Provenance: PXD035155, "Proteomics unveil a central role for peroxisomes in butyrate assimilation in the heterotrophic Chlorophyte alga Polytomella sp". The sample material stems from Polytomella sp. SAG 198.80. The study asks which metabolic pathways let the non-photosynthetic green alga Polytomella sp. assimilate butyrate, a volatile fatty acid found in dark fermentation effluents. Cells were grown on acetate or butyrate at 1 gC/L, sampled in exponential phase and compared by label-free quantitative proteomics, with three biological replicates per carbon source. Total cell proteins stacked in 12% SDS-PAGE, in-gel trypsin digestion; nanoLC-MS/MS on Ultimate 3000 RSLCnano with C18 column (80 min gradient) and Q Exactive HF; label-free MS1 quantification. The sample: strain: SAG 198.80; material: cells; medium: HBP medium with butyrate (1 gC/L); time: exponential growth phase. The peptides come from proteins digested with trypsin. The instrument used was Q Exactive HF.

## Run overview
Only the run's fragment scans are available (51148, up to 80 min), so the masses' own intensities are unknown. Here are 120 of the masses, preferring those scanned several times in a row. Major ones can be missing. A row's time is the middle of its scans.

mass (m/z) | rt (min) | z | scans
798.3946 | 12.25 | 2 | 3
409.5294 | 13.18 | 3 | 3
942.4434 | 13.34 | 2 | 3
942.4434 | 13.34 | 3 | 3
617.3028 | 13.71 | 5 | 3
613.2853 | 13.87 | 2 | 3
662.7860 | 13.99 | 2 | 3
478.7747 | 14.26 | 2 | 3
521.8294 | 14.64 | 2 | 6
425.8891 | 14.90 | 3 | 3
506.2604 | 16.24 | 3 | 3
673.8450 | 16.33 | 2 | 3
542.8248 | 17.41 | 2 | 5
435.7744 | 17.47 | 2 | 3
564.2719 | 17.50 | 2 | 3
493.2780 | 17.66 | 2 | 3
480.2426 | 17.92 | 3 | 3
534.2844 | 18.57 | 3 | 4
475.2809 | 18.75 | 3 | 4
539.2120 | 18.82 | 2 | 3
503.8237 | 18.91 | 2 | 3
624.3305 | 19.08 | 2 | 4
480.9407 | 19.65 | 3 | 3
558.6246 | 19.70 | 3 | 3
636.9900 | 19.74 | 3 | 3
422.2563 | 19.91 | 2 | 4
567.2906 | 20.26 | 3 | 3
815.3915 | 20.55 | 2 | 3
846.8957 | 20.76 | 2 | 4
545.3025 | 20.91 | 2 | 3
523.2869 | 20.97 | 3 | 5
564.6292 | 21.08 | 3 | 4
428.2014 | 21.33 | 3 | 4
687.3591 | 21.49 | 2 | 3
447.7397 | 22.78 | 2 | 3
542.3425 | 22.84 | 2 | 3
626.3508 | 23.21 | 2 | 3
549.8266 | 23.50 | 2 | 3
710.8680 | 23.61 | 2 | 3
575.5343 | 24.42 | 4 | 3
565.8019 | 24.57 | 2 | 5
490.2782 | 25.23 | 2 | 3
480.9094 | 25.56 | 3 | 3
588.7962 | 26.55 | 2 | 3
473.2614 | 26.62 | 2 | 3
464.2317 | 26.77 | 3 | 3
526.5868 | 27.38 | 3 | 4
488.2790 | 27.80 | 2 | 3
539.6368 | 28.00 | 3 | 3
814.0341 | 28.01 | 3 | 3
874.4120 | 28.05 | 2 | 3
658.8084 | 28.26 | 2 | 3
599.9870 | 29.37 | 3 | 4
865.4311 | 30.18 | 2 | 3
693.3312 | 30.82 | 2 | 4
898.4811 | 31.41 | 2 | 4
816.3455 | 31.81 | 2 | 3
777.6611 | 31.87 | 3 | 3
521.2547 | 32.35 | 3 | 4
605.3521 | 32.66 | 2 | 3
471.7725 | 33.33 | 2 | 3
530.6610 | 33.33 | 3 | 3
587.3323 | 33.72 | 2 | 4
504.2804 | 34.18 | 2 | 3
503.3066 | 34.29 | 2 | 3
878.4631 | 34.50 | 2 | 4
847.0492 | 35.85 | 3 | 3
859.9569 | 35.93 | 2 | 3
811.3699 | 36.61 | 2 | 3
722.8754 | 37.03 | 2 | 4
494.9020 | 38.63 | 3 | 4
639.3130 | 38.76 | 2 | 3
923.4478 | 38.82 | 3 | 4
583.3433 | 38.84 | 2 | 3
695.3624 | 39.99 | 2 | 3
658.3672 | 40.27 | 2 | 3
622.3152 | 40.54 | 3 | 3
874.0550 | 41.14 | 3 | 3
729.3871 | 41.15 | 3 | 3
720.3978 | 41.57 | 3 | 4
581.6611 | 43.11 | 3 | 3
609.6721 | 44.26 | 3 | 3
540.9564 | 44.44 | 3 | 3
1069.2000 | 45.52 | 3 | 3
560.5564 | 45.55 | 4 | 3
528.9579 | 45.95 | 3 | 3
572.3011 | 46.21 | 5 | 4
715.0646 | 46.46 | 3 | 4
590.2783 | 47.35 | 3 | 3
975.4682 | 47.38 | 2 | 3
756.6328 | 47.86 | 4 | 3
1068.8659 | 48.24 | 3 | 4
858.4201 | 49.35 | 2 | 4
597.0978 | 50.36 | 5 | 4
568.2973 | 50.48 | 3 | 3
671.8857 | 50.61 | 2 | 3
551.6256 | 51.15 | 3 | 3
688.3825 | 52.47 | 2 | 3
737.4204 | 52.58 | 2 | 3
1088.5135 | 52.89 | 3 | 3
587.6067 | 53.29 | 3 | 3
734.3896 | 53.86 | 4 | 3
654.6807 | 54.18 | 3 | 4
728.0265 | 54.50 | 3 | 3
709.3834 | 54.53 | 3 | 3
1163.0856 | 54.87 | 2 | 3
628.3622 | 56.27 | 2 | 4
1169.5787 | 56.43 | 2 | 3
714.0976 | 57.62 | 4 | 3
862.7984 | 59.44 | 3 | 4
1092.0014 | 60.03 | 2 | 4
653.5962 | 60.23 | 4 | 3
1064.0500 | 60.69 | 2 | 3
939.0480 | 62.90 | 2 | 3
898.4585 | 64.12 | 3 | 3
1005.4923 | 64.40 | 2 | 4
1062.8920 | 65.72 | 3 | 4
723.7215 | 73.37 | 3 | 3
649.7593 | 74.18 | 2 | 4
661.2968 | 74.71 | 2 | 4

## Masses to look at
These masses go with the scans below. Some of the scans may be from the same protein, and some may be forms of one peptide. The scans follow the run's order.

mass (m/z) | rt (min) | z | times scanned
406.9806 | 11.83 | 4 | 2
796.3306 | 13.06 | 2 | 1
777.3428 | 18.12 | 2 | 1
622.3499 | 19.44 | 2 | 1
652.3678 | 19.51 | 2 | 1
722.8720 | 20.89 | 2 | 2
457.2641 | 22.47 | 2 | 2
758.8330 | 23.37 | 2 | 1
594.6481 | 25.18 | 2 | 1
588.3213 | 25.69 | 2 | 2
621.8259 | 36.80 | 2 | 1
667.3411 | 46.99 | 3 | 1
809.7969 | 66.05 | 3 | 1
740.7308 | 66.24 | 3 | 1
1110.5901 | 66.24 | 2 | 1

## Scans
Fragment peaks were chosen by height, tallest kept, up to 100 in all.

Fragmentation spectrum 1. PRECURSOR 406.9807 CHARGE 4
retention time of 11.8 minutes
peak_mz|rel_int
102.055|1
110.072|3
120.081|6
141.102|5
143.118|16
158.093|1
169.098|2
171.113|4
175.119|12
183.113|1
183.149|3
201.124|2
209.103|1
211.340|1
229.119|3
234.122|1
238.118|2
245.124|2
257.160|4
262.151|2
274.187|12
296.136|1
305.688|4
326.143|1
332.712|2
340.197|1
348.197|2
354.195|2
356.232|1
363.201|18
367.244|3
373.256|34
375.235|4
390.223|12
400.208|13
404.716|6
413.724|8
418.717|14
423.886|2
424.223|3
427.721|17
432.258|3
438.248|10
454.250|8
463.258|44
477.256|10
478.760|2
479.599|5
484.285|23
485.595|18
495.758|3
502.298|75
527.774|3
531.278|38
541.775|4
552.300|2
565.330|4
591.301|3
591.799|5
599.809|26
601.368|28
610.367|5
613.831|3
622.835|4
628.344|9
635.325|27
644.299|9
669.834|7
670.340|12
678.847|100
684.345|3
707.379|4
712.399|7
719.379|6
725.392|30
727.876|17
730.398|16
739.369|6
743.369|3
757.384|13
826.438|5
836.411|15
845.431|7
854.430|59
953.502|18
Possible identities:
#1 AVPIRKDDEVEVVR | 99%
From: KOW domain-containing protein (PPAR00522_LOCUS8717, A0A7S0UUH6, Polytomella parva)
Peak assignments: 175.119 [y1 +R]; 274.187 [y2 +V]; 373.256 [y3 +V]; 502.298 [y4 +E]; 601.368 [y5 +V]; 845.431 [y7 +DE]; 622.835 [y10(2+) +RKD]; 171.113 [b2 +AV]; 158.093 [y1-NH3]; 257.160 [y2-NH3]; 356.232 [y3-NH3]; 484.285 [y4-H2O]; 712.399 [y6-H2O]; 613.831 [y10-H2O(2+)]; 719.379 [y12-NH3(2+)]; 143.118 [a2]; 367.244 [PIR internal]; 610.367 [PIRKD internal]; 725.392 [PIRKDD internal]; 102.055 [Imm-E]

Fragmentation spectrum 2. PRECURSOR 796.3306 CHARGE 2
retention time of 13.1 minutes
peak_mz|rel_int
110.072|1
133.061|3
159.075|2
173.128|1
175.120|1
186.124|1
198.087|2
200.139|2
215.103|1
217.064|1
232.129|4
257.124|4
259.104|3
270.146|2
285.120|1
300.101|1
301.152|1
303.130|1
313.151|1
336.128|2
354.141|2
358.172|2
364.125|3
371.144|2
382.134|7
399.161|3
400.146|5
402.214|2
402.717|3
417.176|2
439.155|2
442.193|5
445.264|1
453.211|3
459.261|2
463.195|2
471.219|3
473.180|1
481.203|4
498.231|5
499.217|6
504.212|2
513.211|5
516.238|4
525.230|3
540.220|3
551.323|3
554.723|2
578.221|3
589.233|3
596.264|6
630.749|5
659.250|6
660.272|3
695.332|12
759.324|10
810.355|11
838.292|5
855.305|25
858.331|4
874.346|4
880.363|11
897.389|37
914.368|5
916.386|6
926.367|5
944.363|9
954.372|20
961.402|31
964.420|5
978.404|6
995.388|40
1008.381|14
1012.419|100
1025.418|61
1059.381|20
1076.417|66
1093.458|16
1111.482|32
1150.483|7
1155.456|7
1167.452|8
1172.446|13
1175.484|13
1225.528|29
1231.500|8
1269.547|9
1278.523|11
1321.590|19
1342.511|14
Possible identities:
#1 GTGSNVDSDVAM(ox)STVN, carrying a sodium ion in place of a proton (+21.982 Da) at an undetermined site | 90%
From: KOW domain-containing protein (PPAR00522_LOCUS8717, A0A7S0UUH6, Polytomella parva)
Peak assignments: 133.061 [y1 +N]; 232.129 [y2 +V]; 874.346 [y8]; 961.402 [y9 +S]; 1076.417 [y10 +D]; 1175.484 [y11 +V]; 159.075 [b2 +GT]; 303.130 [b4 +GS]; 417.176 [b5 +N]; 516.238 [b6 +V]; 855.305 [b9 +DSD(na)]; 954.372 [b10 +V]; 1025.418 [b11 +A]; 1172.446 [b12 +M(ox)]; 215.103 [y2-NH3]; 810.355 [y8-CH4SO]; 897.389 [y9-CH4SO]; 944.363 [y9-NH3]; 1012.419 [y10-CH4SO]; 1059.381 [y10-NH3]; 1111.482 [y11-CH4SO]; 1225.528 [y12-CH4SO]; 198.087 [b3-H2O]; 285.120 [b4-H2O]; 399.161 [b5-H2O]; 400.146 [b5-NH3]; 498.231 [b6-H2O]; 499.217 [b6-NH3]; 838.292 [b9-NH3]; 1008.381 [b11-NH3]; 1342.511 [b14-H2O]; 259.104 [GSN internal]; 301.152 [SNV internal]; 358.172 [GSNV internal]

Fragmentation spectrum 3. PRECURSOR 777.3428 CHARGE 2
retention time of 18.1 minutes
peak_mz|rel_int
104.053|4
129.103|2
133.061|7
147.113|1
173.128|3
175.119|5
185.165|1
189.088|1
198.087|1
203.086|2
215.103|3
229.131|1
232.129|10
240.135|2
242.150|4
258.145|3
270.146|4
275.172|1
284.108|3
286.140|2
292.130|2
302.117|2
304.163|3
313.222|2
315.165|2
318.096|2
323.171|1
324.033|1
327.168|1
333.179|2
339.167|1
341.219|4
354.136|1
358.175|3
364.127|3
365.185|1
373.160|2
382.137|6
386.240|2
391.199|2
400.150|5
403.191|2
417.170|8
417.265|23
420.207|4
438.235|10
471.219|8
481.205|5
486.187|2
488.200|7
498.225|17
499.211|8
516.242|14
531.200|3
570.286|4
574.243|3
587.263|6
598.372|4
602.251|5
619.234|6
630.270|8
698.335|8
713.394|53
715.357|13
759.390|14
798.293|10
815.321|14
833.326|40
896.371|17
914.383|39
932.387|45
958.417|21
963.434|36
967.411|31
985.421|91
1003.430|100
Relative to scan 2, this peptide measures about 37.98 Da lighter. The peaks in common include scan 2's b5, b6, y1 and y2.
Possible identities:
#1 GTGSNVDSDVAMSTVN | 99%
From: KOW domain-containing protein (PPAR00522_LOCUS8717, A0A7S0UUH6, Polytomella parva)
Peak assignments: 133.061 [y1 +N]; 232.129 [y2 +V]; 333.179 [y3 +T]; 420.207 [y4 +S]; 417.170 [b5]; 516.242 [b6 +V]; 833.326 [b9 +DSD]; 932.387 [b10 +V]; 1003.430 [b11 +A]; 215.103 [y2-NH3]; 315.165 [y3-H2O]; 198.087 [b3-H2O]; 400.150 [b5-NH3]; 498.225 [b6-H2O]; 499.211 [b6-NH3]; 815.321 [b9-H2O]; 914.383 [b10-H2O]; 985.421 [b11-H2O]; 189.088 [ST internal]; 203.086 [AM internal]; 286.140 [DVA internal]; 104.053 [Imm-M]

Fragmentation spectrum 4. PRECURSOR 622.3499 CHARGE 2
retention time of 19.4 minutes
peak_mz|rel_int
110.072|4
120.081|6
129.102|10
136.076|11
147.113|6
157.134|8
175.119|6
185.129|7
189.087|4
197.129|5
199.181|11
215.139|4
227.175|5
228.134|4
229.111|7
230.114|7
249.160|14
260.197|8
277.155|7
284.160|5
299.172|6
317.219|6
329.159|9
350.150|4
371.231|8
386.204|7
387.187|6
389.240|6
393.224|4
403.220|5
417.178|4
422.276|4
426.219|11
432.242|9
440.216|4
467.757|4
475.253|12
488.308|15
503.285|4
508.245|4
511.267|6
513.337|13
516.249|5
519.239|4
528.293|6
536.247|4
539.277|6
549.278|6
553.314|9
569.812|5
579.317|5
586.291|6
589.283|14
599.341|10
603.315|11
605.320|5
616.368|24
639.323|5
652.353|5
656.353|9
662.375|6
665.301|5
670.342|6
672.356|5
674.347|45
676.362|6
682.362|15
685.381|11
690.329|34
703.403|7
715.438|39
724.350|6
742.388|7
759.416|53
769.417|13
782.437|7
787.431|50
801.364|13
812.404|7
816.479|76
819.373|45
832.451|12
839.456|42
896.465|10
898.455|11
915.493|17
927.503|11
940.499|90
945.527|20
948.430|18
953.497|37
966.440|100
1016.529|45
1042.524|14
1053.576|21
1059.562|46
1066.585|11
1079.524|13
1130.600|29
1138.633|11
Possible identities: no peptide assigned

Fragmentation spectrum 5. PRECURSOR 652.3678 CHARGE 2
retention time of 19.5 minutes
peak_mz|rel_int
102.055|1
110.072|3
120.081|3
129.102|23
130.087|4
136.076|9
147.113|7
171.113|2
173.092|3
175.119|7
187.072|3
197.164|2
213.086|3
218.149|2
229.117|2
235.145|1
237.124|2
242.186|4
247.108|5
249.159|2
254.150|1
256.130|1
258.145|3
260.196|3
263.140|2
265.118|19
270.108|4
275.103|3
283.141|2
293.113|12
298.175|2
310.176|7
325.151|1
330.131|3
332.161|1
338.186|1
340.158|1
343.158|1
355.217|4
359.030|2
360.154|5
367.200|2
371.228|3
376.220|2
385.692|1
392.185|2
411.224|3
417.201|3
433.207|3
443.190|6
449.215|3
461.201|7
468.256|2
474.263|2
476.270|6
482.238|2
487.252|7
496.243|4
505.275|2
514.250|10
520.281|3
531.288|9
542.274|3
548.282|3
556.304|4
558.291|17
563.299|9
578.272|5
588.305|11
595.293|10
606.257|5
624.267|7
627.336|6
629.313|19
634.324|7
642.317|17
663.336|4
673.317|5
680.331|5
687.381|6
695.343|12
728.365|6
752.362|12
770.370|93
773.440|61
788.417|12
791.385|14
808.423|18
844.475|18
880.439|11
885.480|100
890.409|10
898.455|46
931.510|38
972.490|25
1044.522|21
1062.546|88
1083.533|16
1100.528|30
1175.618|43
Possible identities:
#1 KLMSAPLSSELK | 99%
From: KOW domain-containing protein (PPAR00522_LOCUS8717, A0A7S0UUH6, Polytomella parva)
Peak assignments: 147.113 [y1 +K]; 260.196 [y2 +L]; 476.270 [y4 +SE]; 563.299 [y5 +S]; 773.440 [y7 +PL]; 844.475 [y8 +A]; 931.510 [y9 +S]; 1062.546 [y10 +M]; 1175.618 [y11 +L]; 242.186 [b2 +KL]; 531.288 [b5 +MSA]; 1044.522 [b10]; 129.102 [y1-H2O]; 130.087 [y1-NH3]; 371.228 [y3-H2O]; 355.217 [b3-H2O]; 898.455 [b9-NH3]; 514.250 [b10-NH3(2+)]; 256.130 [SAP internal]; 298.175 [PLS internal]; 332.161 [LMS internal]; 627.336 [PLSSEL internal]; 102.055 [Imm-E]

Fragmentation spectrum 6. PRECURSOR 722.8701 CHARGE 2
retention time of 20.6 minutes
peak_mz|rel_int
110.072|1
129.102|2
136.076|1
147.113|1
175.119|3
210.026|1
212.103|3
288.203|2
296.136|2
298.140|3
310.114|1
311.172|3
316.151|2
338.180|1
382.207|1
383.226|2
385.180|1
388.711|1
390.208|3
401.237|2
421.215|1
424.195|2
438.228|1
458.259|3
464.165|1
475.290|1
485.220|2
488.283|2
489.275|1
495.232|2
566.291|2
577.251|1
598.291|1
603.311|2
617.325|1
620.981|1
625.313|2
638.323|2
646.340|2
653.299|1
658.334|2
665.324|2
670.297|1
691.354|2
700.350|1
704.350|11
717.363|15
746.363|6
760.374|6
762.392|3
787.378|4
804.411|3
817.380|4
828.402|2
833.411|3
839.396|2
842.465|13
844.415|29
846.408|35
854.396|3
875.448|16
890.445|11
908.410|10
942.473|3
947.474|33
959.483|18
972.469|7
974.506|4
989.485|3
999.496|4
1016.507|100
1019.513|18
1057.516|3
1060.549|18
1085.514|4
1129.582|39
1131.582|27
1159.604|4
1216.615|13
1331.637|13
Possible identities:
#1 GGAGAALGGAATNVMAR | 90%
From: Bystin (PPAR00522_LOCUS11729, A0A7S0YKP1, Polytomella parva)
Peak assignments: 175.119 [y1 +R]; 691.354 [y6]; 762.392 [y7 +A]; 833.411 [y8 +A]; 890.445 [y9 +G]; 947.474 [y10 +G]; 1060.549 [y11 +L]; 1131.582 [y12 +A]; 566.291 [y12(2+)]; 385.180 [b6]; 296.136 [b5-H2O]; 665.324 [b10-H2O]

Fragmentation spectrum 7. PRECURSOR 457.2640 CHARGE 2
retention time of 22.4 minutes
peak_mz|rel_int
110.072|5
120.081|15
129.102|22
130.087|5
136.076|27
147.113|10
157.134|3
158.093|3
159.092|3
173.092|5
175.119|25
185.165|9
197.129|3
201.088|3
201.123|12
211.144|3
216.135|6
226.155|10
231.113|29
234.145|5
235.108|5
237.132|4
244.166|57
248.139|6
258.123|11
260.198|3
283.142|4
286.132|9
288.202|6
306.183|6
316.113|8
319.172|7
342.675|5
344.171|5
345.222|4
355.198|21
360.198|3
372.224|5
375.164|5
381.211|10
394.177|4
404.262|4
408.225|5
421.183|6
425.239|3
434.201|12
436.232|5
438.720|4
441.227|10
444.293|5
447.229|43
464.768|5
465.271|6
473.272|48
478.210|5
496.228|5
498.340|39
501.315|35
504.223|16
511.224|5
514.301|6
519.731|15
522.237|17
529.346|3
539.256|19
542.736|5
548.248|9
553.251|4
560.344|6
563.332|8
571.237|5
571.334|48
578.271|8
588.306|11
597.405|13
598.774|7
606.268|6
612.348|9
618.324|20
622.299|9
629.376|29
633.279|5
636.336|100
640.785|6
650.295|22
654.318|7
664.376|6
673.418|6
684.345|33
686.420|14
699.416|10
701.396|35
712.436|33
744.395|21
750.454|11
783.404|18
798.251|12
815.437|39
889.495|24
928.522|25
Possible identities:
#1 AEDVPLLR selected as M+1 | 70%
From: Bystin (PPAR00522_LOCUS11729, A0A7S0YKP1, Polytomella parva), if the peptide is right
Peak assignments: 175.119 [y1 +R]; 288.202 [y2 +L]; 498.340 [y4 +PL]; 597.405 [y5 +V]; 712.436 [y6 +D]; 201.088 [b2 +AE]; 316.113 [b3 +D]; 158.093 [y1-NH3]; 173.092 [a2]

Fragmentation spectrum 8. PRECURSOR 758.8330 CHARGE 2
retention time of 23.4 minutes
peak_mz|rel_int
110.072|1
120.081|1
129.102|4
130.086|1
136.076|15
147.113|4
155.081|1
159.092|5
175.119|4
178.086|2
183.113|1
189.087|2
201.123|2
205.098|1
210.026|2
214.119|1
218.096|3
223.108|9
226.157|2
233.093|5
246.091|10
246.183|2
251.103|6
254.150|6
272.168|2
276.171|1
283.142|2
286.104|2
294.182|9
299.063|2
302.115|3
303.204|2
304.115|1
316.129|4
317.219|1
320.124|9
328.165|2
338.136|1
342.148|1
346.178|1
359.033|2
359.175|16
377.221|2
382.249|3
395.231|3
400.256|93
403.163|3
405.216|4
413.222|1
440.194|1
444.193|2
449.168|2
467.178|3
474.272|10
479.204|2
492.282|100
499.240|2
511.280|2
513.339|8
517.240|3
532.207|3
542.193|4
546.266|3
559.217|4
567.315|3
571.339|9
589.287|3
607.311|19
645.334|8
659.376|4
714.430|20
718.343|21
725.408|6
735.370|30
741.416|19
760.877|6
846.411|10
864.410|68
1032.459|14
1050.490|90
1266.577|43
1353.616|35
Possible identities:
#1 YSSEWEQDPTFK | 99%
From: 4Fe-4S ferredoxin-type domain-containing protein (PPAR00522_LOCUS357, A0A7S0UQ60, Polytomella parva)
Peak assignments: 147.113 [y1 +K]; 294.182 [y2 +F]; 395.231 [y3 +T]; 492.282 [y4 +P]; 607.311 [y5 +D]; 735.370 [y6 +Q]; 864.410 [y7 +E]; 1050.490 [y8 +W]; 1266.577 [y10 +SE]; 251.103 [b2 +YS]; 338.136 [b3 +S]; 467.178 [b4 +E]; 129.102 [y1-H2O]; 130.086 [y1-NH3]; 276.171 [y2-H2O]; 377.221 [y3-H2O]; 474.272 [y4-H2O]; 718.343 [y6-NH3]; 846.411 [y7-H2O]; 517.240 [y8-NH3(2+)]; 233.093 [b2-H2O]; 320.124 [b3-H2O]; 449.168 [b4-H2O]; 223.108 [a2]; 286.104 [SSE-H2O internal]; 304.115 [SSE internal]; 316.129 [EW internal]; 328.165 [PTF-H2O internal]; 346.178 [PTF internal]; 403.163 [SEW internal]; 532.207 [SEWE internal]; 559.217 [WEQD internal]; 120.081 [Imm-F]; 136.076 [Imm-Y]; 159.092 [Imm-W]

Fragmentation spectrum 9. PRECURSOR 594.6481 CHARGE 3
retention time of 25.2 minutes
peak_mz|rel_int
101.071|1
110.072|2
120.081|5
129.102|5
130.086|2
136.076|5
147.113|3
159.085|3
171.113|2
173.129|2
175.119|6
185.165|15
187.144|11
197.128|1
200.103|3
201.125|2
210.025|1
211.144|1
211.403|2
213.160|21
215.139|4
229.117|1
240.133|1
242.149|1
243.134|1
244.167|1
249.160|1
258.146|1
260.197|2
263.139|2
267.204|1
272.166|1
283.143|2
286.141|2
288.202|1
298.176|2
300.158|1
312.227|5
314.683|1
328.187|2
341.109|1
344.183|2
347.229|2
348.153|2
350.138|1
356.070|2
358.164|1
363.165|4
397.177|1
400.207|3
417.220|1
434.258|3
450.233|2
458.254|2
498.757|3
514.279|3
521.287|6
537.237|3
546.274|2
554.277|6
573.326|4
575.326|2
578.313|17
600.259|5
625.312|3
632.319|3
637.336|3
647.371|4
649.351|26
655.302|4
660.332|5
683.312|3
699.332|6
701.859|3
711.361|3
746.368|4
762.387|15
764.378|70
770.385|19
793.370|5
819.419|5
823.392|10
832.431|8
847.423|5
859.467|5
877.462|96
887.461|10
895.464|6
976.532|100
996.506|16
Possible identities:
#1 TITLEVEPHDSISNVK | 90%
From: Ubiquitin-like domain-containing protein (PPAR00522_LOCUS5464, A0A7S0UQE0, Polytomella parva)
Peak assignments: 147.113 [y1 +K]; 647.371 [y6]; 762.387 [y7 +D]; 450.233 [y8(2+) +H]; 996.506 [y9 +P]; 498.757 [y9(2+)]; 215.139 [b2 +TI]; 129.102 [y1-H2O]; 130.086 [y1-NH3]; 554.277 [y10-H2O(2+)]; 832.431 [y15-NH3(2+)]; 197.128 [b2-H2O]; 298.176 [b3-H2O]; 187.144 [a2]; 110.072 [Imm-H]

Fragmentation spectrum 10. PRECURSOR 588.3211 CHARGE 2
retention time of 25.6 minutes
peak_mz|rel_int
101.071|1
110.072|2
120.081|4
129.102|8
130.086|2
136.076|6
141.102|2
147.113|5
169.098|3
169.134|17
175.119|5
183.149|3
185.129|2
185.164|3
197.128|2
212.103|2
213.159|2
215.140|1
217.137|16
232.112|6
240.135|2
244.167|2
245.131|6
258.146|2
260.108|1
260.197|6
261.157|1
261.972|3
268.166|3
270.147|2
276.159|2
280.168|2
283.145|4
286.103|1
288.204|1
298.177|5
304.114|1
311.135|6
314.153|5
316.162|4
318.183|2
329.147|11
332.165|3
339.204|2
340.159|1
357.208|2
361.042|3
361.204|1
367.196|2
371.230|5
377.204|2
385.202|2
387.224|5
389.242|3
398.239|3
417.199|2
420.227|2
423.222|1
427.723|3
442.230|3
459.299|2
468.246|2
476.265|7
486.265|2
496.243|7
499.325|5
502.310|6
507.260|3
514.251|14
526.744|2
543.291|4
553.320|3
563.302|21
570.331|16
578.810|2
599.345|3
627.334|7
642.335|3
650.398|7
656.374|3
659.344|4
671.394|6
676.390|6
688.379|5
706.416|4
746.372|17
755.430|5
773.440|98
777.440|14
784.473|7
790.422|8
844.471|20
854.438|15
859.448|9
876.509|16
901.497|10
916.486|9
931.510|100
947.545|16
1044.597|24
Relative to scan 5, the neutral mass is about 128.09 Da lighter. Recurring here: that scan's y1, y2, y4, y5, y7, y8 and y9.
Possible identities:
#1 LMSAPLSSELK | 99%
From: KOW domain-containing protein (PPAR00522_LOCUS8717, A0A7S0UUH6, Polytomella parva)
Peak assignments: 147.113 [y1 +K]; 260.197 [y2 +L]; 389.242 [y3 +E]; 476.265 [y4 +S]; 563.302 [y5 +S]; 676.390 [y6 +L]; 773.440 [y7 +P]; 387.224 [y7(2+)]; 844.471 [y8 +A]; 931.510 [y9 +S]; 245.131 [b2 +LM]; 332.165 [b3 +S]; 129.102 [y1-H2O]; 130.086 [y1-NH3]; 371.230 [y3-H2O]; 755.430 [y7-H2O]; 314.153 [b3-H2O]; 217.137 [a2]; 141.102 [AP-CO internal]; 169.098 [AP internal]; 280.168 [PLS-H2O internal]; 286.103 [SSE-H2O internal]; 298.177 [PLS internal]; 304.114 [SSE internal]; 417.199 [LSSE internal]; 514.251 [PLSSE internal]; 627.334 [PLSSEL internal]

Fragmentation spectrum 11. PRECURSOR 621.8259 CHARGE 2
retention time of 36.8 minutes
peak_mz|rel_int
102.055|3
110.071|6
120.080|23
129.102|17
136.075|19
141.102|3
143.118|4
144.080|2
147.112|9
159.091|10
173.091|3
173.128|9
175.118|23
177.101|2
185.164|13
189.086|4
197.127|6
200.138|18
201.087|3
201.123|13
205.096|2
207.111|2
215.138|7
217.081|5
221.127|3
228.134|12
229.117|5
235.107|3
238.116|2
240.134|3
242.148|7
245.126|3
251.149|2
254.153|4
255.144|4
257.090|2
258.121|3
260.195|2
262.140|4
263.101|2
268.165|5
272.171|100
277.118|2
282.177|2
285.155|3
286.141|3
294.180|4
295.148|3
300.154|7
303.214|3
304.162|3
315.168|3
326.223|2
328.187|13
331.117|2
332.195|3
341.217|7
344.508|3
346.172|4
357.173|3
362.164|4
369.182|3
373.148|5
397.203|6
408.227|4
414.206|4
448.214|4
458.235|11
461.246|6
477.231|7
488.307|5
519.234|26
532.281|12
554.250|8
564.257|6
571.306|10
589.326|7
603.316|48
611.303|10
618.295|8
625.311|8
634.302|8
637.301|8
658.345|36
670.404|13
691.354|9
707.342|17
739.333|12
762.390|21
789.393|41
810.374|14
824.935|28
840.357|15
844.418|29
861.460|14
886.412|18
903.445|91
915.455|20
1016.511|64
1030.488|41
Possible identities:
#1 VLDAWSLADPR | 99%
From: Uncharacterized protein (PPAR00522_LOCUS16726, A0A7S0VA27, Polytomella parva)
Peak assignments: 175.118 [y1 +R]; 272.171 [y2 +P]; 458.235 [y4 +AD]; 571.306 [y5 +L]; 658.345 [y6 +S]; 844.418 [y7 +W]; 915.455 [y8 +A]; 1030.488 [y9 +D]; 328.187 [b3 +VLD]; 255.144 [y2-NH3]; 369.182 [y3-H2O]; 414.206 [y7-NH3(2+)]; 185.164 [a2]; 300.154 [LDA internal]; 373.148 [DAW internal]; 397.203 [LADP internal]; 159.091 [Imm-W]

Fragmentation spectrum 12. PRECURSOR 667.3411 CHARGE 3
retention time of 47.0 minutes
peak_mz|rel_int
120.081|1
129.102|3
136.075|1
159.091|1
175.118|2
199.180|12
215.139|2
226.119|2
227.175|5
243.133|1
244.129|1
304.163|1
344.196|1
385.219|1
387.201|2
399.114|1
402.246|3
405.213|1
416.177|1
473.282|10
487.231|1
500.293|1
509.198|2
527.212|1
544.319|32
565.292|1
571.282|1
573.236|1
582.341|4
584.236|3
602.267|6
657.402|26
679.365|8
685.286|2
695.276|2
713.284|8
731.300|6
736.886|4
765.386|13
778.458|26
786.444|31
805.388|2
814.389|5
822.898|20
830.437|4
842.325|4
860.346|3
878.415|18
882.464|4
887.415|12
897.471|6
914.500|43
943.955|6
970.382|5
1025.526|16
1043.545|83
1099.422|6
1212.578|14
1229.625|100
Possible identities:
#1 LLEN(deam)GDKWEQEIAANLR | 99%
From: 4Fe-4S ferredoxin-type domain-containing protein (PPAR00522_LOCUS357, A0A7S0UQ60, Polytomella parva)
Peak assignments: 175.118 [y1 +R]; 402.246 [y3 +NL]; 473.282 [y4 +A]; 544.319 [y5 +A]; 657.402 [y6 +I]; 786.444 [y7 +E]; 914.500 [y8 +Q]; 1043.545 [y9 +E]; 1229.625 [y10 +W]; 679.365 [y11(2+) +K]; 765.386 [y13(2+) +GD]; 822.898 [y14(2+) +N(deam)]; 887.415 [y15(2+) +E]; 943.955 [y16(2+) +L]; 227.175 [b2 +LL]; 385.219 [y3-NH3]; 897.471 [y8-NH3]; 1025.526 [y9-H2O]; 814.389 [y14-NH3(2+)]; 878.415 [y15-H2O(2+)]; 199.180 [a2]; 215.139 [LE-CO internal]; 243.133 [LE internal]; 244.129 [DK internal]; 416.177 [N(deam)GDK internal]; 487.231 [GDKW internal]; 159.091 [Imm-W]

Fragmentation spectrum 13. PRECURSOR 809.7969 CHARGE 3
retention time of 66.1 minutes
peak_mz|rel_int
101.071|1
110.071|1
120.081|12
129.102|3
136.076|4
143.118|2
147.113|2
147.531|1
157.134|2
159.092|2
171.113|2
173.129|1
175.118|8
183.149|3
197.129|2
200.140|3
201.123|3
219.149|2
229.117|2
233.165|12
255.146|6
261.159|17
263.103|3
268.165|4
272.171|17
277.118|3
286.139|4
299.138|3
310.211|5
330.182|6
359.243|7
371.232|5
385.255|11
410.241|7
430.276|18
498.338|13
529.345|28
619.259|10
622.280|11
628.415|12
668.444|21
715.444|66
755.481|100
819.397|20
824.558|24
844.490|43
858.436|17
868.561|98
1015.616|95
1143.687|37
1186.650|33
Possible identities:
#1 LFVSNLNSPLAQQFISAVLLPR | 90%
From: Bystin (PPAR00522_LOCUS11729, A0A7S0YKP1, Polytomella parva)
Peak assignments: 175.118 [y1 +R]; 272.171 [y2 +P]; 385.255 [y3 +L]; 498.338 [y4 +L]; 668.444 [y6 +AV]; 755.481 [y7 +S]; 868.561 [y8 +I]; 1143.687 [y10 +QF]; 261.159 [b2 +LF]; 255.146 [y2-NH3]; 858.436 [b8-NH3]; 233.165 [a2]; 143.118 [AV-CO internal]; 171.113 [AV internal]; 173.129 [IS-CO internal]; 201.123 [IS internal]; 410.241 [PLAQ internal]; 101.071 [Imm-Q]; 120.081 [Imm-F]

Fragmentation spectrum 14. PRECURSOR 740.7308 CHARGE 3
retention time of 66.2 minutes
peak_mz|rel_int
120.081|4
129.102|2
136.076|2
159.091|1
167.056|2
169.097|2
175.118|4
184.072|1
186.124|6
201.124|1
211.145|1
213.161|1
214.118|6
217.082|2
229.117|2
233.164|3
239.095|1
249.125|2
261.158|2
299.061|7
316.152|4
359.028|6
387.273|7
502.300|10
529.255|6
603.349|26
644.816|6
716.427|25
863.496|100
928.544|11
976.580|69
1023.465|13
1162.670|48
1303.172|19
Possible identities:
#1 NVSEVLDDSVSVLFLTDIVR | 99%
From: 4Fe-4S ferredoxin-type domain-containing protein (PPAR00522_LOCUS357, A0A7S0UQ60, Polytomella parva)
Peak assignments: 175.118 [y1 +R]; 387.273 [y3 +IV]; 502.300 [y4 +D]; 603.349 [y5 +T]; 716.427 [y6 +L]; 863.496 [y7 +F]; 976.580 [y8 +L]; 1162.670 [y10 +SV]; 214.118 [b2 +NV]; 529.255 [b5 +SEV]; 186.124 [a2]; 201.124 [EV-CO internal]; 213.161 [VL internal]; 217.082 [SE internal]; 229.117 [EV internal]; 233.164 [LF-CO internal]; 261.158 [LF internal]; 316.152 [VSE internal]; 120.081 [Imm-F]

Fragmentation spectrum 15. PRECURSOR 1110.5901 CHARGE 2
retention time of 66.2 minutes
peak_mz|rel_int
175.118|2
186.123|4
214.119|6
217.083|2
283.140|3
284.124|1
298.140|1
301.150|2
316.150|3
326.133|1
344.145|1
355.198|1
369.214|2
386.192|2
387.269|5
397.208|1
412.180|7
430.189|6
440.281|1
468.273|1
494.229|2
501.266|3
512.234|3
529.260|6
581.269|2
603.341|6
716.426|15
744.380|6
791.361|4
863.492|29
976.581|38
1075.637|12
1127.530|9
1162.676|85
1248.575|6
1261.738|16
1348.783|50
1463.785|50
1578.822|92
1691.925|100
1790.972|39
Same neutral mass as scan 14, in a different charge state and at about the same time. Shared peaks include that scan's b5, y1, y3, y5, y6, y7, y8 and y10.
Possible identities:
#1 NVSEVLDDSVSVLFLTDIVR | 99%
From: 4Fe-4S ferredoxin-type domain-containing protein (PPAR00522_LOCUS357, A0A7S0UQ60, Polytomella parva)
Peak assignments: 175.118 [y1 +R]; 387.269 [y3 +IV]; 603.341 [y5 +TD]; 716.426 [y6 +L]; 863.492 [y7 +F]; 976.581 [y8 +L]; 1075.637 [y9 +V]; 1162.676 [y10 +S]; 1261.738 [y11 +V]; 1348.783 [y12 +S]; 1463.785 [y13 +D]; 1578.822 [y14 +D]; 1691.925 [y15 +L]; 1790.972 [y16 +V]; 214.119 [b2 +NV]; 301.150 [b3 +S]; 430.189 [b4 +E]; 529.260 [b5 +V]; 283.140 [b3-H2O]; 284.124 [b3-NH3]; 412.180 [b4-H2O]; 512.234 [b5-NH3]; 1127.530 [b11-H2O]; 186.123 [a2]; 501.266 [a5]; 217.083 [SE internal]; 298.140 [VSE-H2O internal]; 316.150 [VSE internal]; 344.145 [LDD internal]

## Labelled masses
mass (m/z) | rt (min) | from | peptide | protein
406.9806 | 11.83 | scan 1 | AVPIRKDDEVEVVR | KOW domain-containing protein (A0A7S0UUH6)
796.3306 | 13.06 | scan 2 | GTGSNVDSDVAM(ox)STVN + a sodium ion in place of a proton (+21.982 Da) (site open) | KOW domain-containing protein (A0A7S0UUH6)
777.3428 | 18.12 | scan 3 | GTGSNVDSDVAMSTVN | KOW domain-containing protein (A0A7S0UUH6)
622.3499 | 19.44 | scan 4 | unknown | -
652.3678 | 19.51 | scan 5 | KLMSAPLSSELK | KOW domain-containing protein (A0A7S0UUH6)
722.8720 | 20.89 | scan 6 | GGAGAALGGAATNVMAR | Bystin (A0A7S0YKP1)
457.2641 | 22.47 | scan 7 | AEDVPLLR selected as M+1 (uncertain) | Bystin (A0A7S0YKP1), if the peptide is right
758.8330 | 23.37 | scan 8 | YSSEWEQDPTFK | 4Fe-4S ferredoxin-type domain-containing protein (A0A7S0UQ60)
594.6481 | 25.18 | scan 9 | TITLEVEPHDSISNVK | Ubiquitin-like domain-containing protein (A0A7S0UQE0)
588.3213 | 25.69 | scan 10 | LMSAPLSSELK | KOW domain-containing protein (A0A7S0UUH6)
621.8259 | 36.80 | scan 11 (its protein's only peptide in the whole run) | VLDAWSLADPR | Uncharacterized protein (A0A7S0VA27) (rests on one peptide)
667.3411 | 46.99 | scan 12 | LLEN(deam)GDKWEQEIAANLR | 4Fe-4S ferredoxin-type domain-containing protein (A0A7S0UQ60)
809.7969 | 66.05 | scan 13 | LFVSNLNSPLAQQFISAVLLPR | Bystin (A0A7S0YKP1)
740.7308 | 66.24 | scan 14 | NVSEVLDDSVSVLFLTDIVR | 4Fe-4S ferredoxin-type domain-containing protein (A0A7S0UQ60)
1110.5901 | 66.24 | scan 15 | NVSEVLDDSVSVLFLTDIVR | 4Fe-4S ferredoxin-type domain-containing protein (A0A7S0UQ60)

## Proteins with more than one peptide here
- Scans 1, 2, 3, 5 and 10: 4 peptides of KOW domain-containing protein (PPAR00522_LOCUS8717, A0A7S0UUH6, Polytomella parva). These scans cover residues 28-39, 46-59 and 130-145 of its 145 residues.
- Scans 6 and 13: 2 peptides of Bystin (PPAR00522_LOCUS11729, A0A7S0YKP1, Polytomella parva). These scans cover residues 286-307 and 485-501 of its 508 residues. Scan 7 may belong here too.
- Scans 8, 12, 14 and 15: 3 peptides of 4Fe-4S ferredoxin-type domain-containing protein (PPAR00522_LOCUS357, A0A7S0UQ60, Polytomella parva). These scans cover residues 50-61, 66-85 and 207-223 of its 229 residues.